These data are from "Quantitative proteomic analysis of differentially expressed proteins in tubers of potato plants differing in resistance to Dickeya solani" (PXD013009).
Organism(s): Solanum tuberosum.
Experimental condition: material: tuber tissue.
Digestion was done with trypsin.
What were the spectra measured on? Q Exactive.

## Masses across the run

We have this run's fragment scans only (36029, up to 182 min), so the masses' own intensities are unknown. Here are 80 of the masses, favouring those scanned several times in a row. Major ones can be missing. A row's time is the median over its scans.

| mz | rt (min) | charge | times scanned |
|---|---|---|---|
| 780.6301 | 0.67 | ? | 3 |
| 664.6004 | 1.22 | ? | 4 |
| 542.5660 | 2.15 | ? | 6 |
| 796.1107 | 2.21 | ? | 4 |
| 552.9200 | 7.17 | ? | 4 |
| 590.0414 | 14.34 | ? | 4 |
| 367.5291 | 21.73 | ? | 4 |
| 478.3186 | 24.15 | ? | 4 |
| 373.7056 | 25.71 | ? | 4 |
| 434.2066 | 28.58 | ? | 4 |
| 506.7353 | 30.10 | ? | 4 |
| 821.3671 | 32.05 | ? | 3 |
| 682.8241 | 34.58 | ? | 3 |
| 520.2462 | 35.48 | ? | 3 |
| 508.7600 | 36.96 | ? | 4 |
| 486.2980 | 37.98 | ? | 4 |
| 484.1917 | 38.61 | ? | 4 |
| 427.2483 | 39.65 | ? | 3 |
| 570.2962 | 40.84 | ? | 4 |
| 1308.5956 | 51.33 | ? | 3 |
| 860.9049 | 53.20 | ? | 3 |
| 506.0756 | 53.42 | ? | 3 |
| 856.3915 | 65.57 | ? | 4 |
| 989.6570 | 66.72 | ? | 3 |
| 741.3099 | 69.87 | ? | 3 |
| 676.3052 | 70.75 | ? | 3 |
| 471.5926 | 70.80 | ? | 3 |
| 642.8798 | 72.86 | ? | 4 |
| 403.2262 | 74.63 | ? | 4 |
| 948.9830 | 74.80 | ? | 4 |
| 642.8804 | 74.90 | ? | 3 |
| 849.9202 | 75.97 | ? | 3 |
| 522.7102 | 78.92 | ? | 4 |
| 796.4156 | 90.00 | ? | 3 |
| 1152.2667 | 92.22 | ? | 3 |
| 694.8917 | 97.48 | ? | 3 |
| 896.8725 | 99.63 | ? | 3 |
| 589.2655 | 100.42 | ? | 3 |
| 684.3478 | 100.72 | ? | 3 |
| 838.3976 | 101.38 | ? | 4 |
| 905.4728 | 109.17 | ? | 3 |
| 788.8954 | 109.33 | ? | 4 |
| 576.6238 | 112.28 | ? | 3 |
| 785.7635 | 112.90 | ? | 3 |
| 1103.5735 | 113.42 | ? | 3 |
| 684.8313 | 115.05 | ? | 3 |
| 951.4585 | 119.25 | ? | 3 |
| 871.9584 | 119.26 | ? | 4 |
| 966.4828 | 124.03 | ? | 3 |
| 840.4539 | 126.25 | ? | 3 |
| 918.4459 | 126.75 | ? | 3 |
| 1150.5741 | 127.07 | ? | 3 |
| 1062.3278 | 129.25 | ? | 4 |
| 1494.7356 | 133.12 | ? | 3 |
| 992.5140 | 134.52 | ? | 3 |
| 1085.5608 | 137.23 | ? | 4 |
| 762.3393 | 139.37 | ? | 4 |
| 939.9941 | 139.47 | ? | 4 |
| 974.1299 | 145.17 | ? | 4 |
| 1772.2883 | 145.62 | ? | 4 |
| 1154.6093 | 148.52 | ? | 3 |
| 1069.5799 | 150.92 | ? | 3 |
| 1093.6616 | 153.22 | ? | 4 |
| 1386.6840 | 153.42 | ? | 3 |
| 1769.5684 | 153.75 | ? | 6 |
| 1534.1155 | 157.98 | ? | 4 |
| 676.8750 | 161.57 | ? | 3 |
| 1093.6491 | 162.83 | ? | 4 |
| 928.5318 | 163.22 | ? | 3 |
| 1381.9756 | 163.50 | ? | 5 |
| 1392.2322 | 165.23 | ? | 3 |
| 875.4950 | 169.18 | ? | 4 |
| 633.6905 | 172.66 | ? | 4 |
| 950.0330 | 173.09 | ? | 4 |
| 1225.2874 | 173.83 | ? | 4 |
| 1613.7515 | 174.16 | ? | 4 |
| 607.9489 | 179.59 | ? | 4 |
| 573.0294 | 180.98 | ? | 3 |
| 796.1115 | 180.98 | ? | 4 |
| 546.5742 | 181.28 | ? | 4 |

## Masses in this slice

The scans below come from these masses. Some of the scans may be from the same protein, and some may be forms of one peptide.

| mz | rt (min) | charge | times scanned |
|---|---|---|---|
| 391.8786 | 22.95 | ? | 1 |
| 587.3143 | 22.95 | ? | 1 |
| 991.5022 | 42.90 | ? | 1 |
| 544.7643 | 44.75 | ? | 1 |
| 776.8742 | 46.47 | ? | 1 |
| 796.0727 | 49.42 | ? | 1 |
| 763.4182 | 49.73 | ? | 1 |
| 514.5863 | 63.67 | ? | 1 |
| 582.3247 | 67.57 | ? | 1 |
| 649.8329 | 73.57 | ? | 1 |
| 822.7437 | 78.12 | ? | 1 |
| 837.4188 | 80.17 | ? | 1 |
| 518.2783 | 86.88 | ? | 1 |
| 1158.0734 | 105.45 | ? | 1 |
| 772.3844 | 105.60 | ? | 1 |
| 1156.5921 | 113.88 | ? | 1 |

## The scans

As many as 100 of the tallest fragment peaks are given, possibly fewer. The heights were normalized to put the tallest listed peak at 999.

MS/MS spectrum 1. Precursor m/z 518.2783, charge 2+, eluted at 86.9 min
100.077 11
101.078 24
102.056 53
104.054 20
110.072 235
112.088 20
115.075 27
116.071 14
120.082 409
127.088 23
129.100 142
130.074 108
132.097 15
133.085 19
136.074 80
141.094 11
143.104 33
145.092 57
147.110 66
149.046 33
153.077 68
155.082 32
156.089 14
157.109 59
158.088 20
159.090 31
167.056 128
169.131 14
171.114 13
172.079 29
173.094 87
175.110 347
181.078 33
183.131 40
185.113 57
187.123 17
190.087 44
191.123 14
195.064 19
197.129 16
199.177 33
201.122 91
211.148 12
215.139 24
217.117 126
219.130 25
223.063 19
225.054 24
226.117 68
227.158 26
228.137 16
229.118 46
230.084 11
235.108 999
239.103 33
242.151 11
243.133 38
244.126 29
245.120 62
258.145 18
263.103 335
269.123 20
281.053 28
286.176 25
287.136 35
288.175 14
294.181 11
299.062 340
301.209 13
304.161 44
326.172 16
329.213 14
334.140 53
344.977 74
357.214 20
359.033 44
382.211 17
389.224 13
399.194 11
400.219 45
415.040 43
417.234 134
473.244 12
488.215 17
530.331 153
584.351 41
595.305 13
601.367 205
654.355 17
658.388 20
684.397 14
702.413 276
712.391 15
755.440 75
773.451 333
Call: DFATAILER 0.80 or something unlisted 0.20
Peak identities: 304.161 = y2, 530.331 = y4, 601.367 = y5, 702.413 = y6, 773.451 = y7, 263.103 = b2, 334.140 = b3, 157.109 = y1-H2O, 287.136 = y2-NH3, 400.219 = y3-NH3, 684.397 = y6-H2O, 755.440 = y7-H2O, 488.215 = b5-H2O, 235.108 = a2, 155.082 = internal AT-H2O, 173.094 = internal AT, 215.139 = internal LE-CO, 243.133 = internal LE, 286.176 = internal TAI, 357.214 = internal ATAI, 102.056 = imm E, 112.088 = imm R-NH3, 120.082 = imm F

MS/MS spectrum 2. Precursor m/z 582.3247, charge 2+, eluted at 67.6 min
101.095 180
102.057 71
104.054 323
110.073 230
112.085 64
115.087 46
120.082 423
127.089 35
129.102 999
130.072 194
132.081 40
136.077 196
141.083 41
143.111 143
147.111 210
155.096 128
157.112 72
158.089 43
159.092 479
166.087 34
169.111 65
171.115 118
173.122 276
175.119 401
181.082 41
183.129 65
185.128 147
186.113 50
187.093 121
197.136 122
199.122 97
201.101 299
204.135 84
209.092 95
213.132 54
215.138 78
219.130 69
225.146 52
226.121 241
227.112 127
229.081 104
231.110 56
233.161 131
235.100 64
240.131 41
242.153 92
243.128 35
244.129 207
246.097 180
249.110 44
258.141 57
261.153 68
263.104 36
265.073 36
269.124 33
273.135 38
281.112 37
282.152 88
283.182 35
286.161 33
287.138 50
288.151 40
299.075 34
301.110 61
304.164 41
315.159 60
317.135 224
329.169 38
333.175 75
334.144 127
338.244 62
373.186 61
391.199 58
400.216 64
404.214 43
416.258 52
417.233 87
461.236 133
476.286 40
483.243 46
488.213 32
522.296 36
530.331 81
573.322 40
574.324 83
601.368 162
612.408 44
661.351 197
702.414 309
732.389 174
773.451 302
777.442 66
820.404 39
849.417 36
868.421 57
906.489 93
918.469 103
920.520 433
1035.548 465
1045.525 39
Call: KDFATAILER 0.99
Peak identities: 175.119 = y1, 304.164 = y2, 530.331 = y4, 601.368 = y5, 702.414 = y6, 773.451 = y7, 920.520 = y8, 1035.548 = y9, 244.129 = b2, 391.199 = b3, 287.138 = y2-NH3, 400.216 = y3-NH3, 226.121 = b2-H2O, 373.186 = b3-H2O, 573.322 = parent-H2O^2+, 120.082 = imm F

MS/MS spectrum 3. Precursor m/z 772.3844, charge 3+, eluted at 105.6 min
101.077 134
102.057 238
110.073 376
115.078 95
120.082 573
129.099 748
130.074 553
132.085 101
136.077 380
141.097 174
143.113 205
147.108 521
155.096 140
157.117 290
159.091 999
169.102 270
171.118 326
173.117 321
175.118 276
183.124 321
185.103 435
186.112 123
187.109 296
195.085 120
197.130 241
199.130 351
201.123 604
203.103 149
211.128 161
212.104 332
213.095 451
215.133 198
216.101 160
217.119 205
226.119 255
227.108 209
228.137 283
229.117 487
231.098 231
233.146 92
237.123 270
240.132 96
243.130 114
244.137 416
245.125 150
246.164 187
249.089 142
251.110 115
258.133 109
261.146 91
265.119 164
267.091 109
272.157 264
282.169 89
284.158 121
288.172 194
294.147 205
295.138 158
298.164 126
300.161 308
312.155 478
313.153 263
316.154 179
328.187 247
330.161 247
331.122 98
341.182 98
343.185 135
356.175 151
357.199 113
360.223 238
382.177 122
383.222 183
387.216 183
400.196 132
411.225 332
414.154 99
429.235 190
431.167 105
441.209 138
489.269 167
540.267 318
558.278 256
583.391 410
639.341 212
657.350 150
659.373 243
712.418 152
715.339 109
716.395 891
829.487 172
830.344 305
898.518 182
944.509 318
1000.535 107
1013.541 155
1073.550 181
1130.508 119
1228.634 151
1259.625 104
Call: ETVVEVPNTSWEDIGGLENVK 0.99
Peak identities: 360.223 = y3, 489.269 = y4, 659.373 = y6, 716.395 = y7, 829.487 = y8, 944.509 = y9, 1073.550 = y10, 1259.625 = y11, 231.098 = b2, 429.235 = b4, 558.278 = b5, 657.350 = b6, 312.155 = b3-H2O, 411.225 = b4-H2O, 540.267 = b5-H2O, 639.341 = b6-H2O, 102.057 = a1, 203.103 = a2, 228.137 = internal IGG, 295.138 = internal PNT-H2O, 313.153 = internal PNT, 328.187 = internal VVE, 159.091 = imm W

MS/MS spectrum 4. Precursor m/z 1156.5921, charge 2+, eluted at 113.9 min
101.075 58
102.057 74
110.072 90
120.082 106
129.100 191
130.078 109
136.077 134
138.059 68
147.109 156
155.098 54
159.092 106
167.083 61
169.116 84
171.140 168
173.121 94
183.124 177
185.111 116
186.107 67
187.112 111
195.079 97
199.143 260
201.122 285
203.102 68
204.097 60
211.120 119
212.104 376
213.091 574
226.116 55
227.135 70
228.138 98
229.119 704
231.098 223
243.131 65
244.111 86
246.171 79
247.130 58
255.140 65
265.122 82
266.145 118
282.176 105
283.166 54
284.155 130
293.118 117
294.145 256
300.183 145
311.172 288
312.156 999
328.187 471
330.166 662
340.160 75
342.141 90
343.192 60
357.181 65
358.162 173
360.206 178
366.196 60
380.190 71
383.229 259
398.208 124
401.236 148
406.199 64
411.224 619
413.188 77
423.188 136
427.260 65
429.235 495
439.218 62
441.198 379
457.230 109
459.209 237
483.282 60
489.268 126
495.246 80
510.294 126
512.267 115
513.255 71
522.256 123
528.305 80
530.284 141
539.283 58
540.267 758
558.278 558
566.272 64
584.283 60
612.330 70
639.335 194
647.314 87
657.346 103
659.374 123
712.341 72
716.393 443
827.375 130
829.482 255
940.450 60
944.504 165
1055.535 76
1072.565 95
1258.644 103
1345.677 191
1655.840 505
Call: ETVVEVPNVSWQDIGGLENVK 0.99
Peak identities: 489.268 = y4, 659.374 = y6, 716.393 = y7, 829.482 = y8, 944.504 = y9, 1072.565 = y10, 1258.644 = y11, 1345.677 = y12, 1655.840 = y15, 231.098 = b2, 330.166 = b3, 429.235 = b4, 558.278 = b5, 657.346 = b6, 1055.535 = y10-NH3, 312.156 = b3-H2O, 411.224 = b4-H2O, 540.267 = b5-H2O, 639.335 = b6-H2O, 102.057 = a1, 203.102 = a2, 530.284 = a5, 199.143 = internal VV, 201.122 = internal TV, 212.104 = internal PN, 229.119 = internal VE, 311.172 = internal VPN, 328.187 = internal VVE, 584.283 = internal PNVSW, 712.341 = internal PNVSWQ, 159.092 = imm W

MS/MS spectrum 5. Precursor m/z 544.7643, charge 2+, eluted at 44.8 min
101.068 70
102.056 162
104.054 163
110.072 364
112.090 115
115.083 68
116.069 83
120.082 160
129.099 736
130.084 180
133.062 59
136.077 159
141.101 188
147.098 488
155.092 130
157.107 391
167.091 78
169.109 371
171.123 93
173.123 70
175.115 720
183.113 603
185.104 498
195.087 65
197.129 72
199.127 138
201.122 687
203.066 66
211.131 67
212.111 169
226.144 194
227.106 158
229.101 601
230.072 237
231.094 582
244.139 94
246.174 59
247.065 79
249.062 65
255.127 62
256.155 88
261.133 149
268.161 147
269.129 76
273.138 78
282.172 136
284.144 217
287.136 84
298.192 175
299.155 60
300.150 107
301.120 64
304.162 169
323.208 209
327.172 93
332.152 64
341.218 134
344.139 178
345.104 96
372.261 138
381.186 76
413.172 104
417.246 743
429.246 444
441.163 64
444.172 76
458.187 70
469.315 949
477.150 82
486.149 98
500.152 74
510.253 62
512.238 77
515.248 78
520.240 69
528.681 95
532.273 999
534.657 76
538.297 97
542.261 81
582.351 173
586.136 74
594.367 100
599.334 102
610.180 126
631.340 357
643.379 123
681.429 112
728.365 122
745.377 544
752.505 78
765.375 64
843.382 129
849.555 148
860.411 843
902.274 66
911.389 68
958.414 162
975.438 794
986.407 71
Call: LDDNVDLER 0.99
Peak identities: 304.162 = y2, 417.246 = y3, 532.273 = y4, 631.340 = y5, 745.377 = y6, 860.411 = y7, 975.438 = y8, 458.187 = b4, 157.107 = y1-H2O, 287.136 = y2-NH3, 515.248 = y4-NH3, 843.382 = y7-NH3, 958.414 = y8-NH3, 441.163 = b4-NH3, 201.122 = a2, 345.104 = internal DDN, 444.172 = internal DDNV, 102.056 = imm E

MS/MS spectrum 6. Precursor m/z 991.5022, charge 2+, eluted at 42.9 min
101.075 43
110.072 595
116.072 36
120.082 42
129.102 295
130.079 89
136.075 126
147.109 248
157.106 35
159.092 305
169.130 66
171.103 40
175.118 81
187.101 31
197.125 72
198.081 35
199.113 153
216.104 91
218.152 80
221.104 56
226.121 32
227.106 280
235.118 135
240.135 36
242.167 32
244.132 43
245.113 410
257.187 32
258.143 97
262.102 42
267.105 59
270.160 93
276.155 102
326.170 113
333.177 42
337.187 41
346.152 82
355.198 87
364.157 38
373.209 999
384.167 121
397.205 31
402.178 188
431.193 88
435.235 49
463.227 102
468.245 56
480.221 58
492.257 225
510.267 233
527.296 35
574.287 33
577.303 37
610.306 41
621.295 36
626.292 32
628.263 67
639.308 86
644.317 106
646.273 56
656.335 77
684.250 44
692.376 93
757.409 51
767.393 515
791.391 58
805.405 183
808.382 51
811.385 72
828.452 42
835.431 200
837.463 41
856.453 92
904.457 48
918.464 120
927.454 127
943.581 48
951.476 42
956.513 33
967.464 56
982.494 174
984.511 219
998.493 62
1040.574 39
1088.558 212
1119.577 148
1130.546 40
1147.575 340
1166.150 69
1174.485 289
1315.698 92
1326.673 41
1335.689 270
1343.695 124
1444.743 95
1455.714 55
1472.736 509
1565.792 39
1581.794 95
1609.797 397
Call: RELQETVQYPVEHPEK 0.99
Peak identities: 276.155 = y2, 373.209 = y3, 510.267 = y4, 639.308 = y5, 835.431 = y7, 998.493 = y8, 1326.673 = y11, 1455.714 = y12, 527.296 = b4, 656.335 = b5, 856.453 = b7, 984.511 = b8, 1147.575 = b9, 574.287 = b9^2+, 1343.695 = b11, 1472.736 = b12, 1609.797 = b13, 805.405 = b13^2+, 129.102 = y1-H2O, 258.143 = y2-H2O, 355.198 = y3-H2O, 492.257 = y4-H2O, 621.295 = y5-H2O, 1130.546 = b9-NH3, 828.452 = a7, 956.513 = a8, 1119.577 = a9, 1315.698 = a11, 1444.743 = a12, 1581.794 = a13, 982.494 = parent-H2O^2+, 235.118 = internal HP, 326.170 = internal PVE, 463.227 = internal PVEH, 110.072 = imm H, 136.075 = imm Y

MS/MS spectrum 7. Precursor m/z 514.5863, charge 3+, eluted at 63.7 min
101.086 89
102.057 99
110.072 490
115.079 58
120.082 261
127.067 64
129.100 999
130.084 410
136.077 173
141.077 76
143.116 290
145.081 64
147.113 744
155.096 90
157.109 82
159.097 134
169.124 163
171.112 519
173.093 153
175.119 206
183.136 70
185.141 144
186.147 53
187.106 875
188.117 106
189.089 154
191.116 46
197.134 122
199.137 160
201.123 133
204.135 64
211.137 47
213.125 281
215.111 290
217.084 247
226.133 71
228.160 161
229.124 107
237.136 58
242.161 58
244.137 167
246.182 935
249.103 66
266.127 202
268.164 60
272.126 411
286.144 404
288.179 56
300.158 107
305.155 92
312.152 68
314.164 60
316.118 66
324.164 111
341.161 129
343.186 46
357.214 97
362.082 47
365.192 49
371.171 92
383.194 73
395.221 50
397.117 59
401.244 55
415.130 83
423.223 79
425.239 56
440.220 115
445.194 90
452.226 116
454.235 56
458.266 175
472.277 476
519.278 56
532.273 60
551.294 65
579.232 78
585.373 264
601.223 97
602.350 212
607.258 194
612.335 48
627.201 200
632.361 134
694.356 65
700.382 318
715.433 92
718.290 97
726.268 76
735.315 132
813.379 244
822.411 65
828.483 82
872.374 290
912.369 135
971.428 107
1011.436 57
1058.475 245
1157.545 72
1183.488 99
Call: LGDVVSVHQC(+45.99)PDVK 0.99
Peak identities: 147.113 = y1, 246.182 = y2, 458.266 = y4, 607.258 = y5, 735.315 = y6, 872.374 = y7, 1058.475 = y9, 1157.545 = y10, 171.112 = b2, 286.144 = b3, 129.100 = y1-H2O, 130.084 = y1-NH3, 115.079 = y2-NH3^2+, 718.290 = y6-NH3, 395.221 = b8-H2O^2+, 143.116 = a2, 272.126 = internal GDV, 324.164 = internal SVH, 362.082 = internal C(+45.99)PD, 365.192 = internal VHQ, 452.226 = internal SVHQ, 110.072 = imm H

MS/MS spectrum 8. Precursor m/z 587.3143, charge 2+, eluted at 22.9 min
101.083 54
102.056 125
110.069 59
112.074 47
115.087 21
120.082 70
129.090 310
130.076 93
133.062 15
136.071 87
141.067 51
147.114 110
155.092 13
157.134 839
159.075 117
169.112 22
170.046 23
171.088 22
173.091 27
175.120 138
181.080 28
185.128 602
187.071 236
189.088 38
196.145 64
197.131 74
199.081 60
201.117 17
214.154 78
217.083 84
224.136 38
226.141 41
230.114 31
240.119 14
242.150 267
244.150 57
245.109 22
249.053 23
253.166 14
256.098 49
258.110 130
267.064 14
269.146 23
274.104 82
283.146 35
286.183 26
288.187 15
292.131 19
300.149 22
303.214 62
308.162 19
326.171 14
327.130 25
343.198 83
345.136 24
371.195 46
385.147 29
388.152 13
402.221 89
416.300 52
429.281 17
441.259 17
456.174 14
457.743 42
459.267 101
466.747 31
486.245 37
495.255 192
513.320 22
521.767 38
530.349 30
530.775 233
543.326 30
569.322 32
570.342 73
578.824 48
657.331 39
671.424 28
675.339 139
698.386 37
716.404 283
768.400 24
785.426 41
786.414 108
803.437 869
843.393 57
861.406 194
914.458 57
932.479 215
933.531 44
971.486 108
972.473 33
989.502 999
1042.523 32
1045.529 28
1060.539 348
Call: LAGESEGNLRK 0.99
Peak identities: 147.114 = y1, 303.214 = y2, 416.300 = y3, 530.349 = y4, 716.404 = y6, 803.437 = y7, 402.221 = y7^2+, 932.479 = y8, 466.747 = y8^2+, 989.502 = y9, 495.255 = y9^2+, 1060.539 = y10, 530.775 = y10^2+, 185.128 = b2, 242.150 = b3, 371.195 = b4, 286.183 = y2-NH3, 513.320 = y4-NH3, 570.342 = y5-NH3, 698.386 = y6-H2O, 785.426 = y7-H2O, 786.414 = y7-NH3, 914.458 = y8-H2O, 457.743 = y8-H2O^2+, 971.486 = y9-H2O, 972.473 = y9-NH3, 486.245 = y9-H2O^2+, 1042.523 = y10-H2O, 521.767 = y10-H2O^2+, 224.136 = b3-H2O, 157.134 = a2, 214.154 = a3, 343.198 = a4, 159.075 = internal GE-CO, 187.071 = internal GE, 189.088 = internal ES-CO, 217.083 = internal ES, 258.110 = internal AGE, 274.104 = internal GES, 441.259 = internal GNLR, 102.056 = imm E

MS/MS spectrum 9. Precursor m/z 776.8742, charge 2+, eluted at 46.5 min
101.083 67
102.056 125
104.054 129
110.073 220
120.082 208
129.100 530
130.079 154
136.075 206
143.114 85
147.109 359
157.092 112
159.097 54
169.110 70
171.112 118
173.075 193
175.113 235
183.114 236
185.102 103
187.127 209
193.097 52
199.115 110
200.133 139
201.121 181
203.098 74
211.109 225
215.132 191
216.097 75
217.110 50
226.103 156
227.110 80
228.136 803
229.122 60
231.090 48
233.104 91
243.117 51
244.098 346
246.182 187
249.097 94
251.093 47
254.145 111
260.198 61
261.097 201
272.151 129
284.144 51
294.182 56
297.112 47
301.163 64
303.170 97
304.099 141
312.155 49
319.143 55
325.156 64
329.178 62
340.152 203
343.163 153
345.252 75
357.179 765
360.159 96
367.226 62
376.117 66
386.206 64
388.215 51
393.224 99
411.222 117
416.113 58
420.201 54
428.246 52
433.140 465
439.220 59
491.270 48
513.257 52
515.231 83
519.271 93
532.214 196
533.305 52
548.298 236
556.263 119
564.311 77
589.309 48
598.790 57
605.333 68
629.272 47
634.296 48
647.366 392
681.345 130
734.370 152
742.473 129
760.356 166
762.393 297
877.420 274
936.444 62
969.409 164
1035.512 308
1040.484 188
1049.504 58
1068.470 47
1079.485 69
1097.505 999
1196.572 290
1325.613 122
Call: LNEVGYDDVGGMRK 0.99
Peak identities: 548.298 = y5, 647.366 = y6, 762.393 = y7, 877.420 = y8, 1040.484 = y9, 1097.505 = y10, 1196.572 = y11, 598.790 = y11^2+, 1325.613 = y12, 228.136 = b2, 357.179 = b3, 1079.485 = y10-H2O, 211.109 = b2-NH3, 340.152 = b3-NH3, 343.163 = internal NEV, 102.056 = imm E, 104.054 = imm M, 136.075 = imm Y

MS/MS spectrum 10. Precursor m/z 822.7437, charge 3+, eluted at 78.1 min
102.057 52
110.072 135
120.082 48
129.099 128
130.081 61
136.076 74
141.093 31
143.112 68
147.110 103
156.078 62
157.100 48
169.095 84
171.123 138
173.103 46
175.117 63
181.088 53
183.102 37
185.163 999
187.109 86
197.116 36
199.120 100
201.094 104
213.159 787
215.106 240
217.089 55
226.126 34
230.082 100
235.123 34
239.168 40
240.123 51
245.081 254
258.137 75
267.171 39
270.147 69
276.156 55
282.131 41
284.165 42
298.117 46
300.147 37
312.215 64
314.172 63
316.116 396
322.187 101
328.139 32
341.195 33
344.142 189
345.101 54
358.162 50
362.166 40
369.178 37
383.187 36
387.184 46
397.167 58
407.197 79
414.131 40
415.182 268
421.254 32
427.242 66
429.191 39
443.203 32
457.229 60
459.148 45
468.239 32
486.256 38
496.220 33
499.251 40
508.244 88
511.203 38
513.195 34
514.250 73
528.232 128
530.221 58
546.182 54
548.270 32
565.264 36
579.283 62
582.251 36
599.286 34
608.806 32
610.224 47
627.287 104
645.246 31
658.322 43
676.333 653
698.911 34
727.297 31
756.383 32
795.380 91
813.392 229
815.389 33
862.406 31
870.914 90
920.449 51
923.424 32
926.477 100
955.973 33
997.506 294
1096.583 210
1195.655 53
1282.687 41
Call: LVVDEAVNDDNSVVALHPATMEK 0.99
Peak identities: 147.110 = y1, 276.156 = y2, 407.197 = y3, 508.244 = y4, 579.283 = y5, 676.333 = y6, 813.392 = y7, 926.477 = y8, 997.506 = y9, 499.251 = y9^2+, 1096.583 = y10, 1195.655 = y11, 1282.687 = y12, 756.383 = y14^2+, 870.914 = y16^2+, 920.449 = y17^2+, 955.973 = y18^2+, 213.159 = b2, 658.322 = y6-H2O, 795.380 = y7-H2O, 862.406 = y16-NH3^2+, 185.163 = a2, 187.109 = internal SV, 270.147 = internal PAT, 314.172 = internal VVD, 316.116 = internal DEA, 322.187 = internal ALH, 415.182 = internal VDEA, 421.254 = internal VALH, 459.148 = internal NDDN, 110.072 = imm H

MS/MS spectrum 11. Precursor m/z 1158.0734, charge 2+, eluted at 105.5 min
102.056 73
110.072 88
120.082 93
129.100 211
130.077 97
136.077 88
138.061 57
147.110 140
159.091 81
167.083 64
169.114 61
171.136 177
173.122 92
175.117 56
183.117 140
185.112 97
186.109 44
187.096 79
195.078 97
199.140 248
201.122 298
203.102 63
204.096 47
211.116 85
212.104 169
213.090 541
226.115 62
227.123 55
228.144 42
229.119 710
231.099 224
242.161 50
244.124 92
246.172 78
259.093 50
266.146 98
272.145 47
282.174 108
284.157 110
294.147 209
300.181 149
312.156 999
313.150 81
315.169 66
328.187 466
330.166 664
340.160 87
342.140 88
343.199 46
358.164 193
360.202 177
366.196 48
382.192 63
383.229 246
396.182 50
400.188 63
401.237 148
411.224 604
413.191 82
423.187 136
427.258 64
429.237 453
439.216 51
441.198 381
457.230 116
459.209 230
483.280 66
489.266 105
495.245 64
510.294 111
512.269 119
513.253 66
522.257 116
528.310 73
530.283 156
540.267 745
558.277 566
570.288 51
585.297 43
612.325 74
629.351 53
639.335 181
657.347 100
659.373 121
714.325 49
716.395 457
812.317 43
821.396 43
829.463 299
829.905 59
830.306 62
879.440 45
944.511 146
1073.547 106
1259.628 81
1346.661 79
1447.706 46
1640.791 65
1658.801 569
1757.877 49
The same neutral mass as scan 3, at another charge and at about the same time. The peaks in common include that scan's b5, b6, y4, y6, y7, y9, y10 and y11.
Call: ETVVEVPNTSWEDIGGLENVK 0.99
Peak identities: 489.266 = y4, 659.373 = y6, 716.395 = y7, 944.511 = y9, 1073.547 = y10, 1259.628 = y11, 1346.661 = y12, 1447.706 = y13, 1658.801 = y15, 829.905 = y15^2+, 1757.877 = y16, 879.440 = y16^2+, 231.099 = b2, 330.166 = b3, 429.237 = b4, 558.277 = b5, 657.347 = b6, 343.199 = y3-NH3, 1640.791 = y15-H2O, 821.396 = y15-NH3^2+, 213.090 = b2-H2O, 312.156 = b3-H2O, 411.224 = b4-H2O, 540.267 = b5-H2O, 639.335 = b6-H2O, 102.056 = a1, 203.102 = a2, 401.237 = a4, 530.283 = a5, 629.351 = a6, 201.122 = internal TV, 212.104 = internal PN, 229.119 = internal VE, 313.150 = internal PNT, 328.187 = internal VVE, 358.164 = internal EDI, 427.258 = internal VVEV, 159.091 = imm W

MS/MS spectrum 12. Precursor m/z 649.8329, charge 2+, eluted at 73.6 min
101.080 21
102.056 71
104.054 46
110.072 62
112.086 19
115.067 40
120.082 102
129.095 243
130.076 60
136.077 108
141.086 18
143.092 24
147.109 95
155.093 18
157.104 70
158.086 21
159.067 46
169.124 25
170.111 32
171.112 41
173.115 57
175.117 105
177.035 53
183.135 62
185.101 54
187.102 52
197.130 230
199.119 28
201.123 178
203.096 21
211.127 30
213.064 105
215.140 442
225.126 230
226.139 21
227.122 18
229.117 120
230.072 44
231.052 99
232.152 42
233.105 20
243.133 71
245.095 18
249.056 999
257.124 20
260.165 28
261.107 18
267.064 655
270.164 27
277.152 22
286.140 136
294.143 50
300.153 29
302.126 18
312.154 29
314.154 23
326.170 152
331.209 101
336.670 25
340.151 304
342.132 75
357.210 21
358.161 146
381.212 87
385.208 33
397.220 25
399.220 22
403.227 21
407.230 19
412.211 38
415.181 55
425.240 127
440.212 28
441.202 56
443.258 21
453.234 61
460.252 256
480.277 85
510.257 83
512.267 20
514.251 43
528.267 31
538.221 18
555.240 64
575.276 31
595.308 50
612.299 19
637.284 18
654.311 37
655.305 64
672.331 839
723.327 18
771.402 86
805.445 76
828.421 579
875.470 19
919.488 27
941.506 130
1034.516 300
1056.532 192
Call: EIDIGVPDEVGR 0.99
Peak identities: 175.117 = y1, 331.209 = y3, 460.252 = y4, 575.276 = y5, 672.331 = y6, 336.670 = y6^2+, 771.402 = y7, 828.421 = y8, 941.506 = y9, 1056.532 = y10, 243.133 = b2, 358.161 = b3, 528.267 = b5, 655.305 = y6-NH3, 225.126 = b2-H2O, 340.151 = b3-H2O, 453.234 = b4-H2O, 510.257 = b5-H2O, 102.056 = a1, 215.140 = a2, 286.140 = internal DIG, 312.154 = internal VPD, 342.132 = internal PDE, 385.208 = internal DIGV, 112.086 = imm R-NH3

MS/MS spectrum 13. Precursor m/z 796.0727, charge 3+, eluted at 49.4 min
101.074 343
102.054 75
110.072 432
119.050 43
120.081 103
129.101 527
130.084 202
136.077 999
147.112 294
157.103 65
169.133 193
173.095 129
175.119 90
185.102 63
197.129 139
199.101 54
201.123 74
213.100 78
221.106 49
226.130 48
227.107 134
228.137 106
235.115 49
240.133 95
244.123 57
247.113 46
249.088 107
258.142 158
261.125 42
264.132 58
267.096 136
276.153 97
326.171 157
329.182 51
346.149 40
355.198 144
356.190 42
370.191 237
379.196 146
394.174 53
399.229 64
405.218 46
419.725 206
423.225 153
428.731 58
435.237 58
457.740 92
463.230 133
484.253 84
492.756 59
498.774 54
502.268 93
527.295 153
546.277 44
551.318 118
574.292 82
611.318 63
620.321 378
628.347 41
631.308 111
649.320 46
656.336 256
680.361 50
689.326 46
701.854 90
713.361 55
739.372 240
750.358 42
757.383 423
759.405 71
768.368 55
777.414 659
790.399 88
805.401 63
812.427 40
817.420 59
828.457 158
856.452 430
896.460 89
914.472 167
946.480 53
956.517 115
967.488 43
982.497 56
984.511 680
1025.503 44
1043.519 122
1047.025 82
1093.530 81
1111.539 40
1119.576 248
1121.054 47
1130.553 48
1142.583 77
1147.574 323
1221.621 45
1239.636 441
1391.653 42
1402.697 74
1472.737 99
Compared with scan 6, this peptide measures about 404.21 Da heavier. Recurring here: scan 6's b5, b7, b8, b9, b9^2+, b12, b13^2+ and y2. Moved by the same mass: that scan's y3 to 777.414 (y6 here), y4 to 914.472 (y7 here), y5 to 1043.519 (y8 here), y7 to 1239.636 (y10 here), y8 to 1402.697 (y11 here).
Call: RELQETVQYPVEHPEKFEK 0.99
Peak identities: 147.112 = y1, 276.153 = y2, 423.225 = y3, 551.318 = y4, 680.361 = y5, 777.414 = y6, 914.472 = y7, 457.740 = y7^2+, 1043.519 = y8, 1142.583 = y9, 1239.636 = y10, 620.321 = y10^2+, 1402.697 = y11, 701.854 = y11^2+, 527.295 = b4, 656.336 = b5, 757.383 = b6, 379.196 = b6^2+, 856.452 = b7, 428.731 = b7^2+, 984.511 = b8, 492.756 = b8^2+, 1147.574 = b9, 574.292 = b9^2+, 1472.737 = b12, 805.401 = b13^2+, 982.497 = b16^2+, 129.101 = y1-H2O, 130.084 = y1-NH3, 258.142 = y2-H2O, 759.405 = y6-H2O, 896.460 = y7-H2O, 1025.503 = y8-H2O, 1221.621 = y10-H2O, 611.318 = y10-H2O^2+, 739.372 = b6-H2O, 370.191 = b6-H2O^2+, 419.725 = b7-H2O^2+, 967.488 = b8-NH3, 1130.553 = b9-NH3, 1047.025 = b17-H2O^2+, 1111.539 = b18-H2O^2+, 828.457 = a7, 956.517 = a8, 1119.576 = a9, 790.399 = parent-NH3^3+, 169.133 = internal PV-CO, 197.129 = internal PV, 201.123 = internal TV, 261.125 = internal YP, 326.171 = internal PVE, 329.182 = internal TVQ, 355.198 = internal PEK, 463.230 = internal PVEH, 502.268 = internal PEKF, 631.308 = internal PEKFE, 689.326 = internal PVEHPE, 102.054 = imm E, 110.072 = imm H, 120.081 = imm F, 136.077 = imm Y

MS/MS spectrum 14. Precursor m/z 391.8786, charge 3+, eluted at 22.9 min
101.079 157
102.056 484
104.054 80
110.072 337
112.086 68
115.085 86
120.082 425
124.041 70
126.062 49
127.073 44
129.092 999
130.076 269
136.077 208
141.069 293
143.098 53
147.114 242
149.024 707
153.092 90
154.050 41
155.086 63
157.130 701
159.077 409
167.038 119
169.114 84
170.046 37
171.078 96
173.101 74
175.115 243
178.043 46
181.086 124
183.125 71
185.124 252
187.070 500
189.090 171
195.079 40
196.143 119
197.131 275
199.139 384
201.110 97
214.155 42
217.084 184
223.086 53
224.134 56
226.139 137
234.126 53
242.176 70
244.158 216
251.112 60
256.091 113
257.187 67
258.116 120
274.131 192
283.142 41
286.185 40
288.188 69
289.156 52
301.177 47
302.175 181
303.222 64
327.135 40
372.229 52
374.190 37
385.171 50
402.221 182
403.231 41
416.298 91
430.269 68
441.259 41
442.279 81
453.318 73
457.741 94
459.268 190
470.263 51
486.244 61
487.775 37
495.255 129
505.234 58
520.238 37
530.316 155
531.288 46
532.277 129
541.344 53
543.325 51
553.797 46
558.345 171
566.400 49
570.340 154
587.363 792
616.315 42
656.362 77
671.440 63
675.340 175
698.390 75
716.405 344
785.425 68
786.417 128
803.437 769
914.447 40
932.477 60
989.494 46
The same neutral mass as scan 8, at another charge and at about the same time. Shared peaks include that scan's y1, y3, y6, y7, y7^2+, y8, y9 and y9^2+.
Call: LAGESEGNLRK 0.99
Peak identities: 147.114 = y1, 416.298 = y3, 587.363 = y5, 716.405 = y6, 803.437 = y7, 402.221 = y7^2+, 932.477 = y8, 989.494 = y9, 495.255 = y9^2+, 286.185 = y2-NH3, 570.340 = y5-NH3, 698.390 = y6-H2O, 785.425 = y7-H2O, 786.417 = y7-NH3, 457.741 = y8-H2O^2+, 486.244 = y9-H2O^2+, 214.155 = a3, 441.259 = internal GNLR, 102.056 = imm E, 112.086 = imm R-NH3

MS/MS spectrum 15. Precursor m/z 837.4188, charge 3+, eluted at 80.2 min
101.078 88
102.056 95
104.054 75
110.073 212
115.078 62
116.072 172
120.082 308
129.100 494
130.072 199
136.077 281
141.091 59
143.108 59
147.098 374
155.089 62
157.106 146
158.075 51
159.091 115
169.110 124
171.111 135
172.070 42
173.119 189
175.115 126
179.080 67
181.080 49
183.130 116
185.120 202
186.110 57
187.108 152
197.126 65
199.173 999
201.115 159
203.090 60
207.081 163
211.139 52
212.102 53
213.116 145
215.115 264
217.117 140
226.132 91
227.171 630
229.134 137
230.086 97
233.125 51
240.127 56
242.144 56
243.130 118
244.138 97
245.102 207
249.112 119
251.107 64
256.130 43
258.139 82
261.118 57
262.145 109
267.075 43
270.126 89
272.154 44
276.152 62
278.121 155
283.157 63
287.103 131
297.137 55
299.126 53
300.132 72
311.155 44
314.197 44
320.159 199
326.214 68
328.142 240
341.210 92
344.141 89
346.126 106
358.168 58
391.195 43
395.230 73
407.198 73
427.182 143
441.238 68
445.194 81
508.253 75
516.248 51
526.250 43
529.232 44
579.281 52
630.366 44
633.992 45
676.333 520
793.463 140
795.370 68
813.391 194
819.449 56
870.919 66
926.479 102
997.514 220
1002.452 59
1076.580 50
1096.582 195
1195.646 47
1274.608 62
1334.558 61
Call: LIVDETVNDDNSVVALHPATMEK 0.99
Peak identities: 276.152 = y2, 407.198 = y3, 508.253 = y4, 579.281 = y5, 676.333 = y6, 813.391 = y7, 926.479 = y8, 997.514 = y9, 1096.582 = y10, 1195.646 = y11, 870.919 = y16^2+, 227.171 = b2, 795.370 = y7-H2O, 346.126 = internal DET, 445.194 = internal VDET, 102.056 = imm E, 104.054 = imm M, 110.073 = imm H

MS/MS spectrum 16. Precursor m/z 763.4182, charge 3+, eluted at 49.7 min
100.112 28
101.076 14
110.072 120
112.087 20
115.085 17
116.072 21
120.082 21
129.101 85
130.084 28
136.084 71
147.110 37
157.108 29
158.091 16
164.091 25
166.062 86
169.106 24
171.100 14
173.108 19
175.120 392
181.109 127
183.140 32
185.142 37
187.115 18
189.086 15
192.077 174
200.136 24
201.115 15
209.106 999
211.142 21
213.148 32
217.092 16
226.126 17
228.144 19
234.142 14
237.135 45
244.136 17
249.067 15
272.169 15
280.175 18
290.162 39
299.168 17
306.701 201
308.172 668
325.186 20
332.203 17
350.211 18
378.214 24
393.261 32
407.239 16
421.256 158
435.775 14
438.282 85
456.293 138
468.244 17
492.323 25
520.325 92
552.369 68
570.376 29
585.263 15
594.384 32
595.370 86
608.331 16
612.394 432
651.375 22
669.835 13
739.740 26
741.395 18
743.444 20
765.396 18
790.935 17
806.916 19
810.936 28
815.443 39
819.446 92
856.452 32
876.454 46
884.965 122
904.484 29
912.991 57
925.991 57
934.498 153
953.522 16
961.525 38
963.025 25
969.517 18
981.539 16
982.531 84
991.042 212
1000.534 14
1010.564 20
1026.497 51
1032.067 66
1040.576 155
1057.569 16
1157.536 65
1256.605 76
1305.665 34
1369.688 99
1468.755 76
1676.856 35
Call: AHVIVMGATNRPNSIDPALRR 0.90
Peak identities: 175.120 = y1, 612.394 = y5, 306.701 = y5^2+, 790.935 = y14^2+, 819.446 = y15^2+, 884.965 = y16^2+, 934.498 = y17^2+, 991.042 = y18^2+, 1040.576 = y19^2+, 739.740 = y20^3+, 209.106 = b2, 308.172 = b3, 421.256 = b4, 520.325 = b5, 1676.856 = b16, 1057.569 = b20^2+, 157.108 = y1-H2O, 158.091 = y1-NH3, 595.370 = y5-NH3, 810.936 = y15-NH3^2+, 876.454 = y16-NH3^2+, 925.991 = y17-NH3^2+, 982.531 = y18-NH3^2+, 1032.067 = y19-NH3^2+, 290.162 = b3-H2O, 181.109 = a2, 280.175 = a3, 393.261 = a4, 237.135 = internal HV, 438.282 = internal PALR, 110.072 = imm H, 112.087 = imm R-NH3

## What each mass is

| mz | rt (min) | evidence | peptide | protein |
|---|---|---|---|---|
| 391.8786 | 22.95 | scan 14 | LAGESEGNLRK | Cell division cycle protein 48 (M1BJD2) |
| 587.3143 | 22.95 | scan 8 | LAGESEGNLRK | Cell division cycle protein 48 (M1BJD2) |
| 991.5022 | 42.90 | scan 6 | RELQETVQYPVEHPEK | Cell division cycle protein 48 (M1BJD2) |
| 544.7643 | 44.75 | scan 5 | LDDNVDLER | Cell division cycle protein 48 (M1BJD2) |
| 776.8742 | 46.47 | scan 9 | LNEVGYDDVGGMRK | Cell division cycle protein 48 (M1BJD2) |
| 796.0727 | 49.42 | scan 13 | RELQETVQYPVEHPEKFEK | Cell division cycle protein 48 (M1BJD2) |
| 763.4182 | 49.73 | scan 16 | AHVIVMGATNRPNSIDPALRR | a variant or close relative of Cell division cycle protein 48 (M1BJD2) |
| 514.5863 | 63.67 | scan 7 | LGDVVSVHQC(+45.99)PDVK | Cell division cycle protein 48 (M1BJD2) |
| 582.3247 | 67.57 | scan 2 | KDFATAILER | Cell division cycle protein 48 (M1BJD2) |
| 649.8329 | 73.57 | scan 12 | EIDIGVPDEVGR | a variant or close relative of Cell division cycle protein 48 (M1BJD2) |
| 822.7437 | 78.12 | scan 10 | LVVDEAVNDDNSVVALHPATMEK | a variant or close relative of Cell division cycle protein 48 (M1BJD2) |
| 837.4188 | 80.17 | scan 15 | LIVDETVNDDNSVVALHPATMEK | a variant or close relative of Cell division cycle protein 48 (M1BJD2) |
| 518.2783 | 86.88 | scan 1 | DFATAILER (uncertain) | Cell division cycle protein 48 (M1BJD2), if the peptide is right |
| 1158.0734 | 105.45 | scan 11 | ETVVEVPNTSWEDIGGLENVK | Cell division cycle protein 48 (M1BJD2) |
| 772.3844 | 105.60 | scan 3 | ETVVEVPNTSWEDIGGLENVK | Cell division cycle protein 48 (M1BJD2) |
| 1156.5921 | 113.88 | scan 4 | ETVVEVPNVSWQDIGGLENVK | a variant or close relative of Cell division cycle protein 48 (M1BJD2) |

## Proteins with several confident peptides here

- Scans 2, 3, 4, 5, 6, 7, 8, 9, 10, 11, 12, 13, 14, 15 and 16: 13 peptides of Cell division cycle protein 48 (LOC102600114, M1BJD2) or of its close relatives. Scan 1 may belong here too.